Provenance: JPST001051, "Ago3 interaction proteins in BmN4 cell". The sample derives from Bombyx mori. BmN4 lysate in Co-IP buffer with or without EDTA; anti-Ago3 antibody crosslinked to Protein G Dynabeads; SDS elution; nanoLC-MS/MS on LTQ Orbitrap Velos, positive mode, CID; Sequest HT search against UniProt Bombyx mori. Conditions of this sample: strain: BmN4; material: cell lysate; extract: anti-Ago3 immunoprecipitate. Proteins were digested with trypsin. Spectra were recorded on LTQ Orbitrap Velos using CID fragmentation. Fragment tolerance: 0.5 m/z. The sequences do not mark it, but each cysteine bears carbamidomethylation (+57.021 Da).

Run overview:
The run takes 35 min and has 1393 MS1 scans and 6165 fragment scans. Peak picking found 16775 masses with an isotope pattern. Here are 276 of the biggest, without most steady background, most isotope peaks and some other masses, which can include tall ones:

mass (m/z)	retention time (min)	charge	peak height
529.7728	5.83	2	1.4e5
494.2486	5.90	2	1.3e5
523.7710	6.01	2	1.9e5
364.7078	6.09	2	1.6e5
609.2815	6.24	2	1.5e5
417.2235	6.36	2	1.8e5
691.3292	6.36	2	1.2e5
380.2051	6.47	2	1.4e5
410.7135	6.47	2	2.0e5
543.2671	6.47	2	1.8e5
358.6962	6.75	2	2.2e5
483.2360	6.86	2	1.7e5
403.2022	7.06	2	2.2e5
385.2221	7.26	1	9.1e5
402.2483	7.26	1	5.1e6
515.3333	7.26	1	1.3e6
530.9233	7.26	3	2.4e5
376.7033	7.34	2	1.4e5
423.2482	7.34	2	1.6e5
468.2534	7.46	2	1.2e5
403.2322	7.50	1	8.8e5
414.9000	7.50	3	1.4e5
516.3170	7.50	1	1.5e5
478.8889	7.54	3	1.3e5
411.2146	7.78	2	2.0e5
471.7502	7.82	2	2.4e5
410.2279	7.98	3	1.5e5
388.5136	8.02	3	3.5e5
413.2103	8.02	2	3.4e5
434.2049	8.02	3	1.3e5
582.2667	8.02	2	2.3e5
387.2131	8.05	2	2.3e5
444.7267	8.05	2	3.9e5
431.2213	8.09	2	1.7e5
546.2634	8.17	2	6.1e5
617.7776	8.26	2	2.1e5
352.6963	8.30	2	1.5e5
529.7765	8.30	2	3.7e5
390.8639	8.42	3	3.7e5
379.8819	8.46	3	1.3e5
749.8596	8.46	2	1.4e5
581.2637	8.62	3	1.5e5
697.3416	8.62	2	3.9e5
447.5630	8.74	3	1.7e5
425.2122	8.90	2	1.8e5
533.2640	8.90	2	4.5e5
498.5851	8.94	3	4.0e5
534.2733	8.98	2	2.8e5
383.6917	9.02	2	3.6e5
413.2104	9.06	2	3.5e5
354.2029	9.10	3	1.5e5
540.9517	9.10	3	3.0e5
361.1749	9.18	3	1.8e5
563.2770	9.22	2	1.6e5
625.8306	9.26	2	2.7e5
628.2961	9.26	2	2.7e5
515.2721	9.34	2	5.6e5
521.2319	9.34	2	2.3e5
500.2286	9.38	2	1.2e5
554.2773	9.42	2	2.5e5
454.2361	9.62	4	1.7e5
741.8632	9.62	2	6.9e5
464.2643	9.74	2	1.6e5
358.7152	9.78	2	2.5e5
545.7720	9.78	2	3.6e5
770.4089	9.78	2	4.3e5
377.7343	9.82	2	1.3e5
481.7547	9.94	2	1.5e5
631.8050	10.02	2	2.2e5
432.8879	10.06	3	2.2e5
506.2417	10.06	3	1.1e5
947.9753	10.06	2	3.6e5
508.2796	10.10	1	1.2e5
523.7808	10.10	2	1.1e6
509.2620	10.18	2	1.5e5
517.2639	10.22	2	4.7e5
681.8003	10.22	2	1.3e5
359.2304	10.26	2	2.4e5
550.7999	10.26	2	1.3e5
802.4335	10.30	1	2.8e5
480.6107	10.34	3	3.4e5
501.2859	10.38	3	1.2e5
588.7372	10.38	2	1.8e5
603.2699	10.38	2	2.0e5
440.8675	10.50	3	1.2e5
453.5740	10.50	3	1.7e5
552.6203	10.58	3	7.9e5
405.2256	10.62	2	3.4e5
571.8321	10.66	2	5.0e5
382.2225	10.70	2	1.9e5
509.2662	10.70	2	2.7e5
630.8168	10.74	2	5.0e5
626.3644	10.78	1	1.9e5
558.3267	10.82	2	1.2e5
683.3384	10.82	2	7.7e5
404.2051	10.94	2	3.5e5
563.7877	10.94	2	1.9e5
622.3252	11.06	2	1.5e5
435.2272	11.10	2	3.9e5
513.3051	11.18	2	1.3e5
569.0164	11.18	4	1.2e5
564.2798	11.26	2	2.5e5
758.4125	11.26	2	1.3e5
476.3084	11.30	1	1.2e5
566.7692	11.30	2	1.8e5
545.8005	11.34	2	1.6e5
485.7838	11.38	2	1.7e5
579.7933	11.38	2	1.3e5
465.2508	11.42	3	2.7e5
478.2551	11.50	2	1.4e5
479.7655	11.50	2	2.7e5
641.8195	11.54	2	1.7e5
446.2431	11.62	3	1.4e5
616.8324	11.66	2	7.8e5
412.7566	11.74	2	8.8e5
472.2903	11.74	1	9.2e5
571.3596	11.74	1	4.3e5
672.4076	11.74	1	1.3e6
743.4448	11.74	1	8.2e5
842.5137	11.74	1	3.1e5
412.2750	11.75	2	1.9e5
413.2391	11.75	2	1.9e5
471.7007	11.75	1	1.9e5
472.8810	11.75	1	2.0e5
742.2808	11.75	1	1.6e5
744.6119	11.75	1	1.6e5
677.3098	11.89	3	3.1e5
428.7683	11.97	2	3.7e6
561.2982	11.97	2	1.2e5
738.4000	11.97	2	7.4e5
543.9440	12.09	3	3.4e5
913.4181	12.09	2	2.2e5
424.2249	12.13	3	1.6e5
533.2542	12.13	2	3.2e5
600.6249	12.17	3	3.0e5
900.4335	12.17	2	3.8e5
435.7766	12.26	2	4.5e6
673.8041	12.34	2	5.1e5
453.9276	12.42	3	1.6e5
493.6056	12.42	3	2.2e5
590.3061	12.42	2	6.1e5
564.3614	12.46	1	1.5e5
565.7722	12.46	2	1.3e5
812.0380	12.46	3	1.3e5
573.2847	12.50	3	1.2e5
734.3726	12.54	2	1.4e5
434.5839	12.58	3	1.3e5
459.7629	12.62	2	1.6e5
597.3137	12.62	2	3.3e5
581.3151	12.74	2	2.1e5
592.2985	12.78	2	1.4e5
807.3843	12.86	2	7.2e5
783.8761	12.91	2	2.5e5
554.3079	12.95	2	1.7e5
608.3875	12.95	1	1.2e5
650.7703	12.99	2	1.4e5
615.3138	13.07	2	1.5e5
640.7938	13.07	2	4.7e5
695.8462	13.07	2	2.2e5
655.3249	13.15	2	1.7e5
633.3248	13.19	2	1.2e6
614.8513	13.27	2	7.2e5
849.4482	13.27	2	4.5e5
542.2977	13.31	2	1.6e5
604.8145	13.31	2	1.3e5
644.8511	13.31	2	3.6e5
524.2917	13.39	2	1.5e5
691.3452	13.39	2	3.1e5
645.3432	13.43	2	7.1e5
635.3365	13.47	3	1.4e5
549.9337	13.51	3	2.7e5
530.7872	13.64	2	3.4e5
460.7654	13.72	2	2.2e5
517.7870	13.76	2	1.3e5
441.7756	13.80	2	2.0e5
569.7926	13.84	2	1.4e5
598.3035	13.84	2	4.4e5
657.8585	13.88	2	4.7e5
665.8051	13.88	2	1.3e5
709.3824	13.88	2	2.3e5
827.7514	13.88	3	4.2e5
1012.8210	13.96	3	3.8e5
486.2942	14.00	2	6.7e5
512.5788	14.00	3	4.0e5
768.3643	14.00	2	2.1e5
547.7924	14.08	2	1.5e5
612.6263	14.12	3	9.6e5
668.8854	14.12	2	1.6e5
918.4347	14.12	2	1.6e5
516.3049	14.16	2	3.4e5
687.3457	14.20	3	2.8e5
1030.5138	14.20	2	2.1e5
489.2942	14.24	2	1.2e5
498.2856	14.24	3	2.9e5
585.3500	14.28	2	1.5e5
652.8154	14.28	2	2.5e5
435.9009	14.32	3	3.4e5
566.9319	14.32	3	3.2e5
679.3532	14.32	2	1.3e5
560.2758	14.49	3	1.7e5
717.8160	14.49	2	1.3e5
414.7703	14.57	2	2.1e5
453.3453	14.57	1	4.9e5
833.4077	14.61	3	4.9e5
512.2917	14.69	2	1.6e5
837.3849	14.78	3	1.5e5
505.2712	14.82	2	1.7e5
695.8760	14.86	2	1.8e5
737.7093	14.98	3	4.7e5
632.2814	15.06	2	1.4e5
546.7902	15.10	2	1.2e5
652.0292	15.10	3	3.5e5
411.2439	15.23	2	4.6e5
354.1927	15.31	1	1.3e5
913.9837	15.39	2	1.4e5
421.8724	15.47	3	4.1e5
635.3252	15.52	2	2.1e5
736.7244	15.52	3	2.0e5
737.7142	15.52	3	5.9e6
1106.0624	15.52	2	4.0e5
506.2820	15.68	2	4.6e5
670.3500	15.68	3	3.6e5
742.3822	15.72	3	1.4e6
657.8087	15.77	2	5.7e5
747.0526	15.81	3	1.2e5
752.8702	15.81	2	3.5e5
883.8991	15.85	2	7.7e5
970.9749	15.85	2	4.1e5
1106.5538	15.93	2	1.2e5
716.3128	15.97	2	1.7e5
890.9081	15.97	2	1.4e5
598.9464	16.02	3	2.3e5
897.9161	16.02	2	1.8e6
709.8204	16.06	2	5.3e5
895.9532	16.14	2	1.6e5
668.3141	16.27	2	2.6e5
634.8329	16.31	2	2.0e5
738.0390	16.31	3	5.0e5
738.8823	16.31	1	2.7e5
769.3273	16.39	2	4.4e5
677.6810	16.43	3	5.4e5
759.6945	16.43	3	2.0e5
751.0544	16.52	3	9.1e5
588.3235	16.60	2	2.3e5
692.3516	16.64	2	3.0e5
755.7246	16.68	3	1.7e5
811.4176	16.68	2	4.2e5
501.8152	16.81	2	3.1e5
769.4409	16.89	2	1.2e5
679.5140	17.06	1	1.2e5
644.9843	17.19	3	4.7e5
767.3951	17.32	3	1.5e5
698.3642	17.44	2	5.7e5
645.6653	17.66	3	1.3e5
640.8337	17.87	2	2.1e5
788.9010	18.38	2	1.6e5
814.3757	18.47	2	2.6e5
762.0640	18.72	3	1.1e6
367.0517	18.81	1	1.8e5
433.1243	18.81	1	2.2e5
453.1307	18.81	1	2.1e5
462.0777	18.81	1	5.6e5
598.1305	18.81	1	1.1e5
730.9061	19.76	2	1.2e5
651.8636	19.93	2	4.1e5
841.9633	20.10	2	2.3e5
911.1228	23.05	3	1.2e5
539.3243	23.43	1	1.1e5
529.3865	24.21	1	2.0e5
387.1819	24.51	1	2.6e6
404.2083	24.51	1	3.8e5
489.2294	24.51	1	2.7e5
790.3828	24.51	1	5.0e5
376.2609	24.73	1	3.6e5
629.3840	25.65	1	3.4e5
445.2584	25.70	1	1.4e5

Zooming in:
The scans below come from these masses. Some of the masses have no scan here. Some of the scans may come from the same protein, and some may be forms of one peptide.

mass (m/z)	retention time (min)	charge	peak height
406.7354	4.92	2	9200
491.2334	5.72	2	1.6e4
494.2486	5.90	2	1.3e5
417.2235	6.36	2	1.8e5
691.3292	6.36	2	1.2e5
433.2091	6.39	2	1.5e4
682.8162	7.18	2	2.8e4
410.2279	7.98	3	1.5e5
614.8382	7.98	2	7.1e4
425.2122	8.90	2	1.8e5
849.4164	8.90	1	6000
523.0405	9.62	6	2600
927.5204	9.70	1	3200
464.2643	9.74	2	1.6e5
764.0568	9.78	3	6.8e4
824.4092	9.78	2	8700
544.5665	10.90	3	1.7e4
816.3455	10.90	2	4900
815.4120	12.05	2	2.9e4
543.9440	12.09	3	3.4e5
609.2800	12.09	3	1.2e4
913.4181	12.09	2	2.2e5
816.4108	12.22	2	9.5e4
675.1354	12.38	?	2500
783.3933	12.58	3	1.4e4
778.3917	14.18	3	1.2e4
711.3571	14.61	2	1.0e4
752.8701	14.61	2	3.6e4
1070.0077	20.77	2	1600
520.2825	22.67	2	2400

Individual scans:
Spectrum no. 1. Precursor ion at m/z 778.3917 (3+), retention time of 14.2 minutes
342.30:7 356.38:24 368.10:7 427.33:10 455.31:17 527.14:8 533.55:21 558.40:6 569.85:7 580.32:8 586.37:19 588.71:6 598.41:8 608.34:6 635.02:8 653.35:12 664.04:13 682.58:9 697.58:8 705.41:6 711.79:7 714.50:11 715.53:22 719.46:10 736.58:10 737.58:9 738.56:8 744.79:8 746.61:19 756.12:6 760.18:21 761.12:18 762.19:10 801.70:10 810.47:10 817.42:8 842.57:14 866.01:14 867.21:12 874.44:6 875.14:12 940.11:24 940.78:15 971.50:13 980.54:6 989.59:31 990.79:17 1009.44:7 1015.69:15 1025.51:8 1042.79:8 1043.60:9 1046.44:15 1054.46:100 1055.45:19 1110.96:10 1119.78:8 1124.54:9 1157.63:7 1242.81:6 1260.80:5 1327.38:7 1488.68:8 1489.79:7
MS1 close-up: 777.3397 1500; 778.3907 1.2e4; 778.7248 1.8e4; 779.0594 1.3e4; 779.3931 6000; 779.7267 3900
Putative peptide: ILEVMQQEAN[+0.9840]NTNKGEICLK (prob. 80%); else ILEVMQQEANNTN[+0.9840]KGEICLK (prob. 10%); else ILEVMQQEANN[+0.9840]TNKGEICLK (prob. 5%)
Same sequence; the site is what is uncertain.
Annotation (first sequence): 356.38 [b3] | 427.33 [a4] | 455.31 [b4] | 533.55 [y4] | 558.40 [a5] | 586.37 [b5] | 588.71 [y10(2+)] | 714.50 [b6] | 719.46 [y6] | 746.61 [y13(2+)] | 801.70 [y14-H2O(2+)] | 810.47 [y14(2+)] | 842.57 [b7] | 874.44 [y15(2+)] | 940.11 [y16(2+)] | 971.50 [b8] | 980.54 [y17-H2O(2+)] | 989.59 [y17(2+)] | 1025.51 [b9-NH3] | 1042.79 [b9] | 1054.46 [y18(2+)] | 1110.96 [y19(2+)] | 1157.63 [b10]

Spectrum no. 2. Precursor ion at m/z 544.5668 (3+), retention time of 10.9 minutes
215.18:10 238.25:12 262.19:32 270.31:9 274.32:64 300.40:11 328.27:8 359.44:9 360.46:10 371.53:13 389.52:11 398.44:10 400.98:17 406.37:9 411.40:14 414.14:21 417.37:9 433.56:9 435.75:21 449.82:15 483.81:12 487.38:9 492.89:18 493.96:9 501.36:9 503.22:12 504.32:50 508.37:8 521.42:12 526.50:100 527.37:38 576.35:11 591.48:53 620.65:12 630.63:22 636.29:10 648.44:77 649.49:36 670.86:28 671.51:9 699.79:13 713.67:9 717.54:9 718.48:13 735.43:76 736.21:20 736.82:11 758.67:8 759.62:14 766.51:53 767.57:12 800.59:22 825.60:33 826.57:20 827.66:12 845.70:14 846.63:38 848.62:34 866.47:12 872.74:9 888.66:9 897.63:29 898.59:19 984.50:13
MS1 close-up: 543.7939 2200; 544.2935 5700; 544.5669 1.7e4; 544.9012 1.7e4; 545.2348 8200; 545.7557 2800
Putative peptide: M[+15.9949]REEGFMSGSDDVR (prob. 90%); else MREEGFM[+15.9949]SGSDDVR (prob. 10%)
Same sequence; the site is what is uncertain.
Annotation (first sequence): 274.32 [y2] | 389.52 [y3] | 487.38 [y4-NH3] | 492.89 [b8(2+)] | 504.32 [y4] | 521.42 [b9(2+)] | 591.48 [y5] | 648.44 [y6] | 649.49 [y6 M+1] | 735.43 [y7] | 766.51 [b6] | 767.57 [b6 M+1] | 866.47 [y8] | 897.63 [b7] | 898.59 [b7 M+1] | 984.50 [b8]

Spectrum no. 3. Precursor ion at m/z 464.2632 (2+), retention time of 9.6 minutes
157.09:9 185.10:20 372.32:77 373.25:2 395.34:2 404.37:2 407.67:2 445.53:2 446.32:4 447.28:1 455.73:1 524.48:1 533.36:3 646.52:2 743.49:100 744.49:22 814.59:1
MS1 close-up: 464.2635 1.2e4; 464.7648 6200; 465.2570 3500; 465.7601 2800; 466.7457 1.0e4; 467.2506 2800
Putative peptide: IAPLEQEK (prob. 99%)
Annotation: 157.09 [a2] | 185.10 [b2] | 372.32 [y6(2+)] | 395.34 [b4] | 404.37 [y3] | 407.67 [y7(2+)] | 524.48 [b5] | 533.36 [y4] | 646.52 [y5] | 743.49 [y6] | 744.49 [y6 M+1] | 814.59 [y7]

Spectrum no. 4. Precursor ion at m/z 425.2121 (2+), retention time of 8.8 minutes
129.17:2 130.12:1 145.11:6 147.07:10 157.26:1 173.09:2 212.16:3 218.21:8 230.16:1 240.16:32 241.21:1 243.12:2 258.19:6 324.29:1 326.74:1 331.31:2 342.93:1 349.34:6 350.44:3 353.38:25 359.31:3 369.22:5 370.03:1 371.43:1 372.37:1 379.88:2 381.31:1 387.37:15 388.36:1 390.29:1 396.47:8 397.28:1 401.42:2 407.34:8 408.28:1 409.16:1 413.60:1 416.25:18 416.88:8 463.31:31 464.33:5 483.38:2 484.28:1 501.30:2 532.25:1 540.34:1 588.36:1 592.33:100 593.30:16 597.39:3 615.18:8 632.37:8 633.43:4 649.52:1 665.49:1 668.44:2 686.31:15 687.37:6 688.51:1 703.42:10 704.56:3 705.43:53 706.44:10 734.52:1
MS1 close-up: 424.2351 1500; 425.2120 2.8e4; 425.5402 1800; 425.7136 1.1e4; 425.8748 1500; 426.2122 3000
Putative peptide: GSIENMAK (prob. 99%)
Annotation: 145.11 [b2] | 147.07 [y1] | 218.21 [y2] | 240.16 [b3-H2O] | 258.19 [b3] | 349.34 [y3] | 353.38 [y6(2+)] | 359.31 [a4] | 369.22 [b4-H2O] | 370.03 [b4-H2O M+1] | 387.37 [b4] | 388.36 [b4 M+1] | 416.25 [precursor-H2O(2+)] | 463.31 [y4] | 464.33 [y4 M+1] | 483.38 [b5-H2O] | 501.30 [b5] | 592.33 [y5] | 593.30 [y5 M+1] | 632.37 [b6] | 633.43 [b6 M+1] | 686.31 [b7-NH3] | 703.42 [b7] | 704.56 [b7 M+1] | 705.43 [y6] | 706.44 [y6 M+1]

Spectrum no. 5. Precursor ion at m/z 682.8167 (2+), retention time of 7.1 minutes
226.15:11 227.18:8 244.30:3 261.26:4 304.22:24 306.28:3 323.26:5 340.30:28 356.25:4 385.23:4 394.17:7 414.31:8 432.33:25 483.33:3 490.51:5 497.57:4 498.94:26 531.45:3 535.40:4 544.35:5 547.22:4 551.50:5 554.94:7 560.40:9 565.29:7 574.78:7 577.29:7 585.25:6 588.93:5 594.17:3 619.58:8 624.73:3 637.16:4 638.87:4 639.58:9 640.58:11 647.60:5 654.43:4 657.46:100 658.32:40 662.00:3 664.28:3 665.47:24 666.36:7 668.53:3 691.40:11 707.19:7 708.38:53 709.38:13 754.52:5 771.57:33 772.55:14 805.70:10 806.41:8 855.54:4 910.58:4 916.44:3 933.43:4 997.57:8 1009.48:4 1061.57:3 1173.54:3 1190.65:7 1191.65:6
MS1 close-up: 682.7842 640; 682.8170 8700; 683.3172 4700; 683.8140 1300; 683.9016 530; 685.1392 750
Putative peptide: [-17.0265]-QQEPQNPQQER (prob. 99%)
Annotation: 304.22 [y2] | 414.31 [y3-H2O] | 432.33 [y3] | 498.94 [y8(2+)] | 560.40 [y4] | 577.29 [b5-NH3] | 657.46 [y5] | 658.32 [y5 M+1] | 691.40 [b6-NH3] | 708.38 [b6] | 709.38 [b6 M+1] | 754.52 [y6-NH3] | 771.57 [y6] | 772.55 [y6 M+1] | 916.44 [b8-NH3] | 933.43 [b8] | 1061.57 [b9] | 1173.54 [b10-NH3] | 1190.65 [b10] | 1191.65 [b10 M+1]

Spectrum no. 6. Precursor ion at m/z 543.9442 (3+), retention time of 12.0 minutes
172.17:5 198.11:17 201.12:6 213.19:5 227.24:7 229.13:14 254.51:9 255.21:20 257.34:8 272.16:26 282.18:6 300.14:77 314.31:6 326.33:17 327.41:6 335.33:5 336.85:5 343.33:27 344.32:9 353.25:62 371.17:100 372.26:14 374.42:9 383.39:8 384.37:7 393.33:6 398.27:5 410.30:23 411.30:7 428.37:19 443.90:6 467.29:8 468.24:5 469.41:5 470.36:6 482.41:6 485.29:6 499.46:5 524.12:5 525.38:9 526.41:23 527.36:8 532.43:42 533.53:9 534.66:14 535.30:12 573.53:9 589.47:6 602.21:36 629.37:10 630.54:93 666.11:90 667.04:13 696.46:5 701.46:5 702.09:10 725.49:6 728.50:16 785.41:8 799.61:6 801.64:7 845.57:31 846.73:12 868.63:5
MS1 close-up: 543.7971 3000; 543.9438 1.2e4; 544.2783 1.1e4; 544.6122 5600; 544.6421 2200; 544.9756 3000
Putative peptide: GGGGAAGGGSRPTDFPLR (prob. 98%)
Annotation: 172.17 [b3] | 229.13 [b4] | 282.18 [b5-H2O] | 300.14 [b5] | 353.25 [b6-H2O] | 371.17 [b6] | 372.26 [b6 M+1] | 393.33 [b11(2+)] | 410.30 [b7-H2O] | 411.30 [b7-H2O M+1] | 428.37 [b7] | 467.29 [b8-H2O] | 485.29 [b8] | 532.43 [y4] | 533.53 [y4 M+1] | 573.53 [y10(2+)] | 602.21 [y11(2+)] | 629.37 [b10] | 630.54 [y12(2+)] | 666.11 [y13(2+)] | 701.46 [y14(2+)] | 728.50 [b17(2+)] | 785.41 [b11] | 845.57 [y7] | 846.73 [y7 M+1]

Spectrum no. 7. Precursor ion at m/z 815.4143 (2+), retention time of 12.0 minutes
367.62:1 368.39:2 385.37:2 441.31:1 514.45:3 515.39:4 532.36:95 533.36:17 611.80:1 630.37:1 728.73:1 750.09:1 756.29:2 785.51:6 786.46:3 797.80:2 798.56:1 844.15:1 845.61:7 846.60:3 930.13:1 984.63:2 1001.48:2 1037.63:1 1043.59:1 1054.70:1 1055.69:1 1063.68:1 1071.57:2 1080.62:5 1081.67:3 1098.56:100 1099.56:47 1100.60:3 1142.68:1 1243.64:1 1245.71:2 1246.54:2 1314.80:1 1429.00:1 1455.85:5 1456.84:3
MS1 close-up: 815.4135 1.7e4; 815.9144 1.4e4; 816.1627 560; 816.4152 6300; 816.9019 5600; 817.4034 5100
Same neutral mass as scan 6, at another charge and at about the same time. The peaks in common include that scan's b11, y4 and y7.
Putative peptide: GGGGAAGGGSRPTDFPLR (prob. 90%)
Annotation: 368.39 [y3-NH3] | 385.37 [y3] | 515.39 [y4-NH3] | 532.36 [y4] | 533.36 [y4 M+1] | 785.51 [b11] | 786.46 [b11 M+1] | 845.61 [y7] | 846.60 [y7 M+1] | 984.63 [y8-NH3] | 1080.62 [b14-H2O] | 1098.56 [b14] | 1099.56 [b14 M+1] | 1245.71 [b15] | 1455.85 [b17] | 1456.84 [b17 M+1]

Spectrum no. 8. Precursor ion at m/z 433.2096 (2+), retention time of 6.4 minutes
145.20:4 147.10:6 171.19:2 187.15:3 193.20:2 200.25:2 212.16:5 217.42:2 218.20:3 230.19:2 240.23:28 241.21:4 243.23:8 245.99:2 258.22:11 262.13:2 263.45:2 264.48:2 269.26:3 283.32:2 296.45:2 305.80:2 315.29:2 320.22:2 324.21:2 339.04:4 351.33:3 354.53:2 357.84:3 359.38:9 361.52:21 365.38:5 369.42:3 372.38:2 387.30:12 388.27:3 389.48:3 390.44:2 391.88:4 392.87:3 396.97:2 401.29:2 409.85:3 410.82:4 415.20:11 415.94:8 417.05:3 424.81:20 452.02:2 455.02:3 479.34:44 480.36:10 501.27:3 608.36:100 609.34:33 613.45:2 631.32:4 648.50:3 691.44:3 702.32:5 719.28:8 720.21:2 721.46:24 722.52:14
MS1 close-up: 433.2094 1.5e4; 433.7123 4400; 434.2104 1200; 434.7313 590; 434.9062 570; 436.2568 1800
Relative to scan 4, this peptide measures about 16.00 Da heavier. Shared peaks include that scan's b2, b3, b4, b5 and y2. Moved by the same mass: that scan's b6 to 648.50, y3 to 365.38, y4 to 479.34, y5 to 608.36, y6 to 721.46.
Putative peptide: GSIENM[+15.9949]AK (prob. 99%)
Annotation: 145.20 [b2] | 218.20 [y2] | 230.19 [a3] | 240.23 [b3-H2O] | 258.22 [b3] | 359.38 [a4] | 361.52 [y6(2+)] | 365.38 [y3] | 387.30 [b4] | 388.27 [b4 M+1] | 479.34 [y4] | 480.36 [y4 M+1] | 501.27 [b5] | 608.36 [y5] | 609.34 [y5 M+1] | 631.32 [b6-NH3] | 648.50 [b6] | 691.44 [a7] | 702.32 [b7-NH3] | 721.46 [y6] | 722.52 [y6 M+1]

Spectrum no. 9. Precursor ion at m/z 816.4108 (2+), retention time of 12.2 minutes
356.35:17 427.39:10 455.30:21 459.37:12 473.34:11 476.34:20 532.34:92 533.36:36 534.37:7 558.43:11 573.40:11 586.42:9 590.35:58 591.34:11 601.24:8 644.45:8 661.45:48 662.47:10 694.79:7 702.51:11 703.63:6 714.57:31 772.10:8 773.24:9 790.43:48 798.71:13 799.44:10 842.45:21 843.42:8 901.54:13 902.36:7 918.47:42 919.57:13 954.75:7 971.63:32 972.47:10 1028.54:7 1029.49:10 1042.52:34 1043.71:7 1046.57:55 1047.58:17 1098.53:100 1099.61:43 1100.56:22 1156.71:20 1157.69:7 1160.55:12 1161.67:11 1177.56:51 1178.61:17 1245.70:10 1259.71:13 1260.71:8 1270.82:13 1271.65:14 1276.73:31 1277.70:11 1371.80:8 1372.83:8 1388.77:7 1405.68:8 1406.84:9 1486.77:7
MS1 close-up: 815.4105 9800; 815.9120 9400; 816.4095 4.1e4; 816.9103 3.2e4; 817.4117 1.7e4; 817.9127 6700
Putative peptide: ILEVMQQEANNTNK (prob. 99%)
Annotation: 356.35 [b3] | 427.39 [a4] | 455.30 [b4] | 459.37 [y4-NH3] | 476.34 [y4] | 558.43 [a5] | 573.40 [y5-NH3] | 586.42 [b5] | 590.35 [y5] | 591.34 [y5 M+1] | 644.45 [y6-NH3] | 661.45 [y6] | 662.47 [y6 M+1] | 714.57 [b6] | 790.43 [y7] | 842.45 [b7] | 843.42 [b7 M+1] | 901.54 [y8-NH3] | 902.36 [y8-NH3 M+1] | 918.47 [y8] | 919.57 [y8 M+1] | 971.63 [b8] | 972.47 [b8 M+1] | 1028.54 [y9-H2O] | 1029.49 [y9-NH3] | 1042.52 [b9] | 1043.71 [b9 M+1] | 1046.57 [y9] | 1047.58 [y9 M+1] | 1156.71 [b10] | 1157.69 [b10 M+1] | 1160.55 [y10-NH3] | 1161.67 [y10-NH3 M+1] | 1177.56 [y10] | 1178.61 [y10 M+1] | 1259.71 [y11-NH3] | 1260.71 [y11-NH3 M+1] | 1270.82 [b11] | 1276.73 [y11] | 1277.70 [y11 M+1] | 1371.80 [b12] | 1372.83 [b12 M+1] | 1388.77 [y12-NH3] | 1405.68 [y12] | 1406.84 [y12 M+1]

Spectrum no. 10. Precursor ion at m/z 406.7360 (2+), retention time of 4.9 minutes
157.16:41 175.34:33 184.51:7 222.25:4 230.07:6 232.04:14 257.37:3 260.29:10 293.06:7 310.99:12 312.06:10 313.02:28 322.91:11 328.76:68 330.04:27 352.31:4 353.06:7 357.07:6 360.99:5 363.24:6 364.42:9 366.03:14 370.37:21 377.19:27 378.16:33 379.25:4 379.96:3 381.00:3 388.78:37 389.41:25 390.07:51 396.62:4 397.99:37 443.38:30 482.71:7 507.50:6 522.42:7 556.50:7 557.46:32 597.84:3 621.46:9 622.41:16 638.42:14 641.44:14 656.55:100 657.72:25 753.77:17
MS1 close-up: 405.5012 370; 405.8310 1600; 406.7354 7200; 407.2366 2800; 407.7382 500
Putative peptide: RGRPGGGR (prob. 30%)
Annotation: 157.16 [y1-H2O] | 175.34 [y1] | 222.25 [y5(2+)] | 232.04 [y2] | 328.76 [y7(2+)] | 352.31 [b3-H2O] | 370.37 [b3] | 397.99 [precursor-H2O(2+)] | 443.38 [y5] | 507.50 [b5-NH3] | 621.46 [b7-NH3] | 638.42 [b7] | 656.55 [y7] | 657.72 [y7 M+1]

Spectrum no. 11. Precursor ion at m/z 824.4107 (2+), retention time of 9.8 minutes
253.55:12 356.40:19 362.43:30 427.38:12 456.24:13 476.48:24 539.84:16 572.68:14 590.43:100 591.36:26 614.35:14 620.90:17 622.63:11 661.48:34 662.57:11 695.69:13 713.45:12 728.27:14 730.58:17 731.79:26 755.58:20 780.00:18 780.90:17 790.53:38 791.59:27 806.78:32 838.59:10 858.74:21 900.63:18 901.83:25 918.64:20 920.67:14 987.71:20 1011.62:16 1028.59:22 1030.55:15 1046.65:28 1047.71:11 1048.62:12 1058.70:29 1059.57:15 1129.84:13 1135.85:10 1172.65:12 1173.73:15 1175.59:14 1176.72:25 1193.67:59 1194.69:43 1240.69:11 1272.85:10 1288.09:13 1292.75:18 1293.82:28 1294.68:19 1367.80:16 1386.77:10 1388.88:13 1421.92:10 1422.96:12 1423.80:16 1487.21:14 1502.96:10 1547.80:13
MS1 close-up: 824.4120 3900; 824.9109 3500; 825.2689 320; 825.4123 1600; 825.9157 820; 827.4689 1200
Compared with scan 9, the neutral mass is about 16.00 Da heavier. Recurring here: that scan's b3, y4, y5, y6, y7, y8 and y9. Shifted by that mass: scan 9's b6 to 730.58, b7 to 858.74, b8 to 987.71, b9 to 1058.70, b10 to 1172.65.
Putative peptide: ILEVM[+15.9949]QQEANNTNK (prob. 99%)
Annotation: 356.40 [b3] | 362.43 [y3] | 427.38 [a4] | 476.48 [y4] | 590.43 [y5] | 591.36 [y5 M+1] | 661.48 [y6] | 662.57 [y6 M+1] | 713.45 [b6-NH3] | 730.58 [b6] | 790.53 [y7] | 858.74 [b7] | 900.63 [y8-H2O] | 918.64 [y8] | 987.71 [b8] | 1046.65 [y9] | 1047.71 [y9 M+1] | 1058.70 [b9] | 1059.57 [b9 M+1] | 1172.65 [b10] | 1193.67 [y10] | 1194.69 [y10 M+1] | 1292.75 [y11] | 1421.92 [y12]

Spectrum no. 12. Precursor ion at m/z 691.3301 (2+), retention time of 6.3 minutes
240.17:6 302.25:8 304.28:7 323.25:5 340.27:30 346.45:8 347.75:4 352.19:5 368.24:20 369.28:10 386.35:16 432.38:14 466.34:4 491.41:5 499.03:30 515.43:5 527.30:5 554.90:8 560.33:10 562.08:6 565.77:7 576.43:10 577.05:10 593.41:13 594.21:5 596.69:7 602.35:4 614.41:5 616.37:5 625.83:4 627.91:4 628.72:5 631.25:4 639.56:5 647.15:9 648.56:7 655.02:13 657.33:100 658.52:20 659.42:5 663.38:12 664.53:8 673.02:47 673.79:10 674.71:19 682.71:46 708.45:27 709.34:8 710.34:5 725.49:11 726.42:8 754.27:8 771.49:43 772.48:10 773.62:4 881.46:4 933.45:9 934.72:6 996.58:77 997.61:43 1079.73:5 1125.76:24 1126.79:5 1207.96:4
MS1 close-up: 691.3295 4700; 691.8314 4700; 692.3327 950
Compared with scan 5, the neutral mass is about 17.03 Da heavier. Shared peaks include scan 5's y2, y3, y4, y5, y6 and y8(2+). Moved by the same mass: scan 5's b6 to 725.49.
Putative peptide: QQEPQNPQQER (prob. 99%)
Annotation: 240.17 [b2-NH3] | 304.28 [y2] | 368.24 [b3-H2O] | 386.35 [b3] | 432.38 [y3] | 466.34 [b4-NH3] | 499.03 [y8(2+)] | 560.33 [y4] | 593.41 [b5-H2O] | 639.56 [y5-H2O] | 657.33 [y5] | 658.52 [y5 M+1] | 682.71 [precursor-H2O(2+)] | 708.45 [b6-NH3] | 709.34 [b6-NH3 M+1] | 725.49 [b6] | 771.49 [y6] | 772.48 [y6 M+1] | 881.46 [y7-H2O] | 933.45 [b8-NH3] | 996.58 [y8] | 997.61 [y8 M+1] | 1125.76 [y9] | 1126.79 [y9 M+1]

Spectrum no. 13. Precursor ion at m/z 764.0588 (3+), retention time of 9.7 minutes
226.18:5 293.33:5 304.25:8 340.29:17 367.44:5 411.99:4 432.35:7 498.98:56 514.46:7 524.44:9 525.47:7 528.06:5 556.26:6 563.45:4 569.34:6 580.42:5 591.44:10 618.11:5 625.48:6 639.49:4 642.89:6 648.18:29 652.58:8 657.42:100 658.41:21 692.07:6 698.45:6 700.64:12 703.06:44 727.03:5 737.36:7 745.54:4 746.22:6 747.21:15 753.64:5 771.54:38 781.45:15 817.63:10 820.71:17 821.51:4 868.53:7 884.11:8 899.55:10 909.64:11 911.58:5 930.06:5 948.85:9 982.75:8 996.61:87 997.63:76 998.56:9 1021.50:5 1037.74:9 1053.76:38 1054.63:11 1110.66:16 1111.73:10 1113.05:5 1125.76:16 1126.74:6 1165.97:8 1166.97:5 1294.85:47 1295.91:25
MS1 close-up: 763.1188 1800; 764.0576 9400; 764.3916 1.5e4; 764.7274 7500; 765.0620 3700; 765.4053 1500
Relative to scan 12, the neutral mass is about 908.51 Da heavier. The peaks in common include scan 12's y2, y3, y5, y6, y8, y8(2+) and y9. Moved by the same mass: that scan's b3 to 1294.85 (b11 here).
Putative peptide: IAPLEQEKQQEPQNPQQER (prob. 99%)
Annotation: 304.25 [y2] | 432.35 [y3] | 498.98 [y8(2+)] | 524.44 [b5] | 563.45 [y9(2+)] | 648.18 [b11(2+)] | 652.58 [b6] | 657.42 [y5] | 658.41 [y5 M+1] | 703.06 [y17(3+)] | 771.54 [y6] | 781.45 [b7] | 817.63 [b14(2+)] | 884.11 [y14(2+)] | 899.55 [y7] | 909.64 [b8] | 930.06 [b16(2+)] | 948.85 [y15(2+)] | 996.61 [y8] | 1037.74 [b9] | 1053.76 [y17(2+)] | 1125.76 [y9] | 1126.74 [y9 M+1] | 1294.85 [b11] | 1295.91 [b11 M+1]

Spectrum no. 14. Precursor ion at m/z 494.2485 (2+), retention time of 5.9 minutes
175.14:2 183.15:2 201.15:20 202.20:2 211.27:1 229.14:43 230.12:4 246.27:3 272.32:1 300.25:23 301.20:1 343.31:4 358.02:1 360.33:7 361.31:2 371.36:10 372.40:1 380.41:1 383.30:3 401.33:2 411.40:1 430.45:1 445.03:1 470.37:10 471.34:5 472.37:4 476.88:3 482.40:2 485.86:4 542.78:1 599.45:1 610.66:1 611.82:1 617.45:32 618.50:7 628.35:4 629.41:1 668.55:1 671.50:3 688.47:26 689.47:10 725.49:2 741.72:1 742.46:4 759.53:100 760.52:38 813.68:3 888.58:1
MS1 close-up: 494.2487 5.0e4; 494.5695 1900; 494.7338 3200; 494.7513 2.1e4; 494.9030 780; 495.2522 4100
Putative peptide: VEAAEQNAR (prob. 99%)
Annotation: 201.15 [a2] | 229.14 [b2] | 246.27 [y2] | 300.25 [b3] | 360.33 [y3] | 361.31 [y3 M+1] | 371.36 [b4] | 372.40 [b4 M+1] | 470.37 [y4-H2O] | 617.45 [y5] | 618.50 [y5 M+1] | 628.35 [b6] | 629.41 [b6 M+1] | 671.50 [y6-NH3] | 688.47 [y6] | 689.47 [y6 M+1] | 725.49 [b7-NH3] | 759.53 [y7] | 760.52 [y7 M+1] | 813.68 [b8]

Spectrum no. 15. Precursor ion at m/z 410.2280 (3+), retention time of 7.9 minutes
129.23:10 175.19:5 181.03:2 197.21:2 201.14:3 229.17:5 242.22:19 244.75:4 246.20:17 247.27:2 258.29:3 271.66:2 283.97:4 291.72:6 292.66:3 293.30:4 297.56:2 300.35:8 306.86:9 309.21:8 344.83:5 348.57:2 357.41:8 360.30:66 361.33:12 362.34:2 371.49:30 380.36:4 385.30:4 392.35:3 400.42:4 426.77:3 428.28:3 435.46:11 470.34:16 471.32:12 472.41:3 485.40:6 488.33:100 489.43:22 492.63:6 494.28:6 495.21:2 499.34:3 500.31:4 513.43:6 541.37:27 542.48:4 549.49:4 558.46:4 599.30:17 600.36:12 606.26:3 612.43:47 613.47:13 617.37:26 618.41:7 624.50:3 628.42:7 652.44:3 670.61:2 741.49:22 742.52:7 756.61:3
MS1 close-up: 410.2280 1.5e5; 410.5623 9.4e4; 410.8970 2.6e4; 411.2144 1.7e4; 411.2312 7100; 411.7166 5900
Relative to scan 14, the neutral mass is about 241.18 Da heavier. Recurring here: that scan's y2, y3 and y5. Moved by the same mass: that scan's b2 to 470.34 (b4 here), b3 to 541.37 (b5 here), b4 to 612.43 (b6 here).
Putative peptide: IKVEAAEQNAR (prob. 99%)
Annotation: 175.19 [y1] | 229.17 [y2-NH3] | 242.22 [b2] | 246.20 [y2] | 300.35 [y5-H2O(2+)] | 306.86 [b6(2+)] | 309.21 [y5(2+)] | 344.83 [y6(2+)] | 360.30 [y3] | 361.33 [y3 M+1] | 371.49 [b7(2+)] | 380.36 [y7(2+)] | 435.46 [b8(2+)] | 470.34 [b4] | 488.33 [y4] | 489.43 [y4 M+1] | 494.28 [y9(2+)] | 541.37 [b5] | 542.48 [b5 M+1] | 558.46 [y10(2+)] | 599.30 [y5-H2O] | 612.43 [b6] | 613.47 [b6 M+1] | 617.37 [y5] | 618.41 [y5 M+1] | 741.49 [b7] | 742.52 [b7 M+1]

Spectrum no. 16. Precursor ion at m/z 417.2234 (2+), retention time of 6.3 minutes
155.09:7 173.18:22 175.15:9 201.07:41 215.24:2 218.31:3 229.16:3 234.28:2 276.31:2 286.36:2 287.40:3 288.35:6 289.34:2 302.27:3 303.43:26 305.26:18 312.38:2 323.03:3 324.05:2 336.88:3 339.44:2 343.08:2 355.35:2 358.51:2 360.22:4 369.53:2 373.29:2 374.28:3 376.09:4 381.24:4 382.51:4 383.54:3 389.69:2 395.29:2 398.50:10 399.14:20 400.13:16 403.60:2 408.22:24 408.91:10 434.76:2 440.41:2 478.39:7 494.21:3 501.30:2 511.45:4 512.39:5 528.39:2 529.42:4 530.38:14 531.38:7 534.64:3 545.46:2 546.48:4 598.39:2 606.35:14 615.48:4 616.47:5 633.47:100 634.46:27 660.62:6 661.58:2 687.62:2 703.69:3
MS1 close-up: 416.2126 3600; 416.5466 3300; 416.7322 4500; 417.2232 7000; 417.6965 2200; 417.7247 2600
Putative peptide: AESQISAK (prob. 99%)
Annotation: 173.18 [a2] | 201.07 [b2] | 218.31 [y2] | 305.26 [y3] | 408.22 [precursor-H2O(2+)] | 511.45 [b5-H2O] | 512.39 [b5-NH3] | 546.48 [y5] | 598.39 [b6-H2O] | 615.48 [y6-H2O] | 633.47 [y6] | 634.46 [y6 M+1]

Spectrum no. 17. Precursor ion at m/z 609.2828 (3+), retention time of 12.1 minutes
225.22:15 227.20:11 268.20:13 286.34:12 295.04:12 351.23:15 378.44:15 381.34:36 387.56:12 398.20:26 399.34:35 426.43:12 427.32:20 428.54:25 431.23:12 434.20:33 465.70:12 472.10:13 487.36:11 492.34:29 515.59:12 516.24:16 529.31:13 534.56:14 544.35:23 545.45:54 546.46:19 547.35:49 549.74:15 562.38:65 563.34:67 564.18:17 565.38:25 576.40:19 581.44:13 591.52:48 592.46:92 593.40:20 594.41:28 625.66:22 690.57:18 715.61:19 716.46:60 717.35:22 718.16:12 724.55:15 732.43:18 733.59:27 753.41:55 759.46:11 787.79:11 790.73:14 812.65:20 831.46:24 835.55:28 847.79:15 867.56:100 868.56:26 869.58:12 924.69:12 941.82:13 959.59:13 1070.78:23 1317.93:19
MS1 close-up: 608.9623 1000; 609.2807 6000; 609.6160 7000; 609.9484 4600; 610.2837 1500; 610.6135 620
Putative peptide: AITIYGNPENCTNACK (prob. 99%)
Annotation: 268.20 [b3-H2O] | 286.34 [b3] | 381.34 [b4-H2O] | 399.34 [b4] | 434.20 [y7(2+)] | 492.34 [y4] | 544.35 [b5-H2O] | 547.35 [y9(2+)] | 562.38 [b5] | 593.40 [y5] | 733.59 [b7] | 753.41 [y6] | 831.46 [b15-H2O(2+)] | 867.56 [y7] | 868.56 [y7 M+1] | 959.59 [b9]

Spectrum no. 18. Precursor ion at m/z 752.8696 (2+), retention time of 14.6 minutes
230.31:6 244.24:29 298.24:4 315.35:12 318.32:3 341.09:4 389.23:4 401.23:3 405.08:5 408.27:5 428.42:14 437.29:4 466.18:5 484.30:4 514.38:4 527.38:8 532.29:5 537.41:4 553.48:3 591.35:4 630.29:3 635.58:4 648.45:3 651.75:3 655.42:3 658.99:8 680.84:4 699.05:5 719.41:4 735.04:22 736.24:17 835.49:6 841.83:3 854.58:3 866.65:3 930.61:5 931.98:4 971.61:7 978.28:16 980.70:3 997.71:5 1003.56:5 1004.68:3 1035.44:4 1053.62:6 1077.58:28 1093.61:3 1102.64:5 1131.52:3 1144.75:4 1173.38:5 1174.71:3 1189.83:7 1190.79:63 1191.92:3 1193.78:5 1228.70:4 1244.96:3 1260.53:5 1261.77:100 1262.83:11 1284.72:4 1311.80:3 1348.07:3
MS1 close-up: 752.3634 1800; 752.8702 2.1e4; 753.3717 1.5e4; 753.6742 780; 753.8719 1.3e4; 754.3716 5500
Putative peptide: QSYENDLQVLAPQ (prob. 99%)
Annotation: 244.24 [y2] | 298.24 [y3-NH3] | 315.35 [y3] | 428.42 [y4] | 527.38 [y5] | 719.41 [b6-H2O] | 866.65 [y8-NH3] | 980.70 [y9-NH3] | 997.71 [y9] | 1077.58 [b9] | 1190.79 [b10] | 1191.92 [b10 M+1] | 1261.77 [b11] | 1262.83 [b11 M+1]

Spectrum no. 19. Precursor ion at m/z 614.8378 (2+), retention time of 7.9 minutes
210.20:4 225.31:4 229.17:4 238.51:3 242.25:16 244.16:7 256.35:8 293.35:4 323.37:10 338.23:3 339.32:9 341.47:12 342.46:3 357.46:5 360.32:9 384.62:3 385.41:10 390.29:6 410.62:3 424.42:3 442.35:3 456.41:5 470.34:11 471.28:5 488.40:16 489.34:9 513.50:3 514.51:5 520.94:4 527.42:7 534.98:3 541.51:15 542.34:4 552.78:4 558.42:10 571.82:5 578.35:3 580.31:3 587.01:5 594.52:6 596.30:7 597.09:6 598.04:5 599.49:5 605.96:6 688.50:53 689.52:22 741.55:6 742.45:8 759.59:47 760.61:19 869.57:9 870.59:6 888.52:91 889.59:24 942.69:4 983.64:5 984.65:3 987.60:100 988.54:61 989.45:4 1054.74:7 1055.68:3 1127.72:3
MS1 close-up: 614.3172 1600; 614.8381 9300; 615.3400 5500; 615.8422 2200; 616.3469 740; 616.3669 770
The same neutral mass as scan 15, in a different charge state and at about the same time. The peaks in common include that scan's b2, b5, y3, y4 and y10(2+).
Putative peptide: IKVEAAEQNAR (prob. 99%)
Annotation: 225.31 [b2-NH3] | 229.17 [y2-NH3] | 242.25 [b2] | 323.37 [b3-H2O] | 341.47 [b3] | 360.32 [y3] | 442.35 [a4] | 470.34 [b4 or y4-H2O] | 488.40 [y4] | 513.50 [a5] | 541.51 [b5] | 542.34 [b5 M+1] | 558.42 [y10(2+)] | 594.52 [b6-H2O] | 599.49 [y5-H2O] | 605.96 [precursor-H2O(2+)] | 688.50 [y6] | 689.52 [y6 M+1] | 742.45 [y7-NH3] | 759.59 [y7] | 760.61 [y7 M+1] | 869.57 [b8] | 888.52 [y8] | 889.59 [y8 M+1] | 983.64 [b9] | 984.65 [b9 M+1] | 987.60 [y9] | 988.54 [y9 M+1] | 1054.74 [b10] | 1055.68 [b10 M+1]

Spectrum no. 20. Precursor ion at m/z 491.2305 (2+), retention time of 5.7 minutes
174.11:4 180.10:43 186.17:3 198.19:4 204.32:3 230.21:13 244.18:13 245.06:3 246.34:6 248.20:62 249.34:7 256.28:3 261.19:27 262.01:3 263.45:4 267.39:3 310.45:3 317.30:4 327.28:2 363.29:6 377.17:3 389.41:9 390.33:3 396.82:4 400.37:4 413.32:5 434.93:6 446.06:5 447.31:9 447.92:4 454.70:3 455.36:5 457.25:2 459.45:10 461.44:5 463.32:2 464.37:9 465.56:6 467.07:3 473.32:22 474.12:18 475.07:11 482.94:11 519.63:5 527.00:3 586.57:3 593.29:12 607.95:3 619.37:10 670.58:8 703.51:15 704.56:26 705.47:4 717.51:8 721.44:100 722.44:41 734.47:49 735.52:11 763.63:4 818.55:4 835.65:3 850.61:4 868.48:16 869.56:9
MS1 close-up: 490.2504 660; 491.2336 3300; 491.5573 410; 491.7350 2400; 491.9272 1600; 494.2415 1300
Putative peptide: IM[+15.9949]QETDTK (prob. 90%)
Annotation: 230.21 [y2-H2O] | 244.18 [b2-NH3] | 248.20 [y2] | 261.19 [b2] | 363.29 [y3] | 389.41 [b3] | 390.33 [b3 M+1] | 447.31 [y4-NH3] | 464.37 [y4] | 593.29 [y5] | 619.37 [b5] | 703.51 [y6-H2O] | 721.44 [y6] | 722.44 [y6 M+1] | 734.47 [b6] | 735.52 [b6 M+1] | 868.48 [y7] | 869.56 [y7 M+1]

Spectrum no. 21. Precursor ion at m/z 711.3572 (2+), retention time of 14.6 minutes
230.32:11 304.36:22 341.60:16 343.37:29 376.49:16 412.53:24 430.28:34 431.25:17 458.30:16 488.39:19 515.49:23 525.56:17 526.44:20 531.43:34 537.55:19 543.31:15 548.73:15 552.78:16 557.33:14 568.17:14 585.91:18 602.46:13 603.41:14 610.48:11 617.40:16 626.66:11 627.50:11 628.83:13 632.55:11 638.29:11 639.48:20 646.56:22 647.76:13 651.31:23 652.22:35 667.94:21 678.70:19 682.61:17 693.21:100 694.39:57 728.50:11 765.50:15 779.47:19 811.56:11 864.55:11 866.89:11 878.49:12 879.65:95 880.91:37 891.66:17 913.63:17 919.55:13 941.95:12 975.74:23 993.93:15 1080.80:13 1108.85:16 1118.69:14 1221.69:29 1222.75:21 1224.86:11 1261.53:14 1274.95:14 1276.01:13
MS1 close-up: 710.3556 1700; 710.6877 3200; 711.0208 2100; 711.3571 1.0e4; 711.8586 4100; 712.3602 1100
Putative peptide: SINDINSFNLER (prob. 99%)
Annotation: 304.36 [y2] | 430.28 [b4] | 515.49 [a5] | 525.56 [b5-H2O] | 526.44 [b5-NH3] | 531.43 [y4] | 543.31 [b5] | 639.48 [b6-H2O] | 667.94 [y11(2+)] | 678.70 [y5] | 765.50 [y6] | 879.65 [y7] | 891.66 [b8] | 1118.69 [b10] | 1221.69 [y10] | 1222.75 [y10 M+1]

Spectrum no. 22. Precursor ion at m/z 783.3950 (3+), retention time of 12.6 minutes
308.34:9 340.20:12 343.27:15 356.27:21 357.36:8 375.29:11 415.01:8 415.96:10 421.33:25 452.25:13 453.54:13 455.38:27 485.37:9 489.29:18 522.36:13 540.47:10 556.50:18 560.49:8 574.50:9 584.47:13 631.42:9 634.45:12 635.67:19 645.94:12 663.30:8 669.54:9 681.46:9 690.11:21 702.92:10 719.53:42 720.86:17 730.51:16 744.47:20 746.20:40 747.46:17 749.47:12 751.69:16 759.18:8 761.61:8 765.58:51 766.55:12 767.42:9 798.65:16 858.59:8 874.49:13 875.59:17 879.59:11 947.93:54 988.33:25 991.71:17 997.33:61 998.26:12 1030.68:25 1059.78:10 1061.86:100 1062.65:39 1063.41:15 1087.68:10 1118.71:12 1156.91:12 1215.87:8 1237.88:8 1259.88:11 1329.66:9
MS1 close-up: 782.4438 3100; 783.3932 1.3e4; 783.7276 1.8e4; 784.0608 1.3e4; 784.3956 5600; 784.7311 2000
Compared with scan 11, this peptide measures about 700.36 Da heavier. The peaks in common include that scan's b3, b6 and b7. Moved by the same mass: scan 11's y3 to 1062.65 (y9 here).
Putative peptide: ILEVM[+15.9949]QQEANNTNKGEICLK (prob. 90%)
Annotation: 356.27 [b3] | 455.38 [b4] | 645.94 [y11(2+)] | 681.46 [y12(2+)] | 719.53 [y6] | 730.51 [b6] | 746.20 [y13(2+)] | 751.69 [b13(2+)] | 858.59 [b7] | 947.93 [y16(2+)] | 997.33 [y17(2+)] | 1061.86 [y18(2+)] | 1062.65 [y9]

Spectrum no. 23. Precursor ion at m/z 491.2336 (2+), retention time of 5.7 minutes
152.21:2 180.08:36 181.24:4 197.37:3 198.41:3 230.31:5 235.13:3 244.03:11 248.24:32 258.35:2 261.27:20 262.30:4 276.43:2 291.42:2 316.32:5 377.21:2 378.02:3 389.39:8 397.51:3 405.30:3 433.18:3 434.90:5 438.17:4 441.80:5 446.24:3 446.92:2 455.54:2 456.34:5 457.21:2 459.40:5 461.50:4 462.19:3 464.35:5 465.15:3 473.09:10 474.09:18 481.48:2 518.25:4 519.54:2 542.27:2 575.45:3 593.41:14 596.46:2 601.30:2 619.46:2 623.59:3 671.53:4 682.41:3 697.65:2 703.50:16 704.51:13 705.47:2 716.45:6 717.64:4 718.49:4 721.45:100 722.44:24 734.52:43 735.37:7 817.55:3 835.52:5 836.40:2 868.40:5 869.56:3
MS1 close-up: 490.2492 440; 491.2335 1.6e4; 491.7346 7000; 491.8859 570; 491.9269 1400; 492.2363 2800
The same precursor as scan 20 and at about the same time. Shared peaks include that scan's b3, b5, b6, y2, y4, y5, y6 and y7.
Putative peptide: IM[+15.9949]QETDTK (prob. 99%)
Annotation: 230.31 [y2-H2O] | 248.24 [y2] | 261.27 [b2] | 389.39 [b3] | 464.35 [y4] | 518.25 [b4] | 575.45 [y5-H2O] | 593.41 [y5] | 601.30 [b5-H2O] | 619.46 [b5] | 703.50 [y6-H2O] | 716.45 [b6-H2O] | 721.45 [y6] | 722.44 [y6 M+1] | 734.52 [b6] | 735.37 [b6 M+1] | 817.55 [b7-H2O] | 835.52 [b7] | 836.40 [b7 M+1] | 868.40 [y7] | 869.56 [y7 M+1]

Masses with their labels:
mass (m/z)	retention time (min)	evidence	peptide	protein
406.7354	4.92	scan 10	RGRPGGGR (only a guess)	RRM domain-containing protein (A0A8R2HN38), if the peptide is right
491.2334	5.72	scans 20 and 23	IM[+15.9949]QETDTK	RRM domain-containing protein (A0A8R2HN38)
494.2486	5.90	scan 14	VEAAEQNAR	RRM domain-containing protein (A0A8R2HN38)
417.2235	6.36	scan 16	AESQISAK	RRM domain-containing protein (A0A8R2HN38)
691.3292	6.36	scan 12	QQEPQNPQQER	RRM domain-containing protein (A0A8R2HN38)
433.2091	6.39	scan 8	GSIENM[+15.9949]AK	RRM domain-containing protein (A0A8R2HN38)
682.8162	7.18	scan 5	[-17.0265]-QQEPQNPQQER	RRM domain-containing protein (A0A8R2HN38)
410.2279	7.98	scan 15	IKVEAAEQNAR	RRM domain-containing protein (A0A8R2HN38)
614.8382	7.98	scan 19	IKVEAAEQNAR	RRM domain-containing protein (A0A8R2HN38)
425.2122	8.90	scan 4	GSIENMAK	RRM domain-containing protein (A0A8R2HN38)
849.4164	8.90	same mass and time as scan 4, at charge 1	GSIENMAK	RRM domain-containing protein (A0A8R2HN38)
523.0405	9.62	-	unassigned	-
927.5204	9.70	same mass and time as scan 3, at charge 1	IAPLEQEK	RRM domain-containing protein (A0A8R2HN38)
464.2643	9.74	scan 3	IAPLEQEK	RRM domain-containing protein (A0A8R2HN38)
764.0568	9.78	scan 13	IAPLEQEKQQEPQNPQQER	RRM domain-containing protein (A0A8R2HN38)
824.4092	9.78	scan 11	ILEVM[+15.9949]QQEANNTNK	RRM domain-containing protein (A0A8R2HN38)
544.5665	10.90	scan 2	M[+15.9949]REEGFMSGSDDVR (site uncertain)	RRM domain-containing protein (A0A8R2HN38)
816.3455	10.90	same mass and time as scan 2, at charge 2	M[+15.9949]REEGFMSGSDDVR (site uncertain)	RRM domain-containing protein (A0A8R2HN38)
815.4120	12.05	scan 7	GGGGAAGGGSRPTDFPLR	RRM domain-containing protein (A0A8R2HN38)
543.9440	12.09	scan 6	GGGGAAGGGSRPTDFPLR	RRM domain-containing protein (A0A8R2HN38)
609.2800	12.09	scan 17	AITIYGNPENCTNACK	RRM domain-containing protein (A0A8R2HN38)
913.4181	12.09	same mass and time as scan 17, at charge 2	AITIYGNPENCTNACK	RRM domain-containing protein (A0A8R2HN38)
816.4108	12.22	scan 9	ILEVMQQEANNTNK	RRM domain-containing protein (A0A8R2HN38)
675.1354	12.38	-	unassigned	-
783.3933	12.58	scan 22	ILEVM[+15.9949]QQEANNTNKGEICLK	RRM domain-containing protein (A0A8R2HN38)
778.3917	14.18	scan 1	ILEVMQQEAN[+0.9840]NTNKGEICLK (site uncertain)	RRM domain-containing protein (A0A8R2HN38)
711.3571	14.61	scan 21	SINDINSFNLER	RRM domain-containing protein (A0A8R2HN38)
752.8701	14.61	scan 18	QSYENDLQVLAPQ	RRM domain-containing protein (A0A8R2HN38)
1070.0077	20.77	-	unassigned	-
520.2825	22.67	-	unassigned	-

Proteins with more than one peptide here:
- Scans 1, 2, 3, 4, 5, 6, 7, 8, 9, 11, 12, 13, 14, 15, 16, 17, 18, 19, 20, 21, 22 and 23: 15 peptides of RRM domain-containing protein (A0A8R2HN38). These scans cover residues 186-196, 208-225, 269-284, 286-305, 327-334, 339-350, 356-371, 374-386, 469-487 and 509-522 of its 615 residues. Scan 10 may belong here too.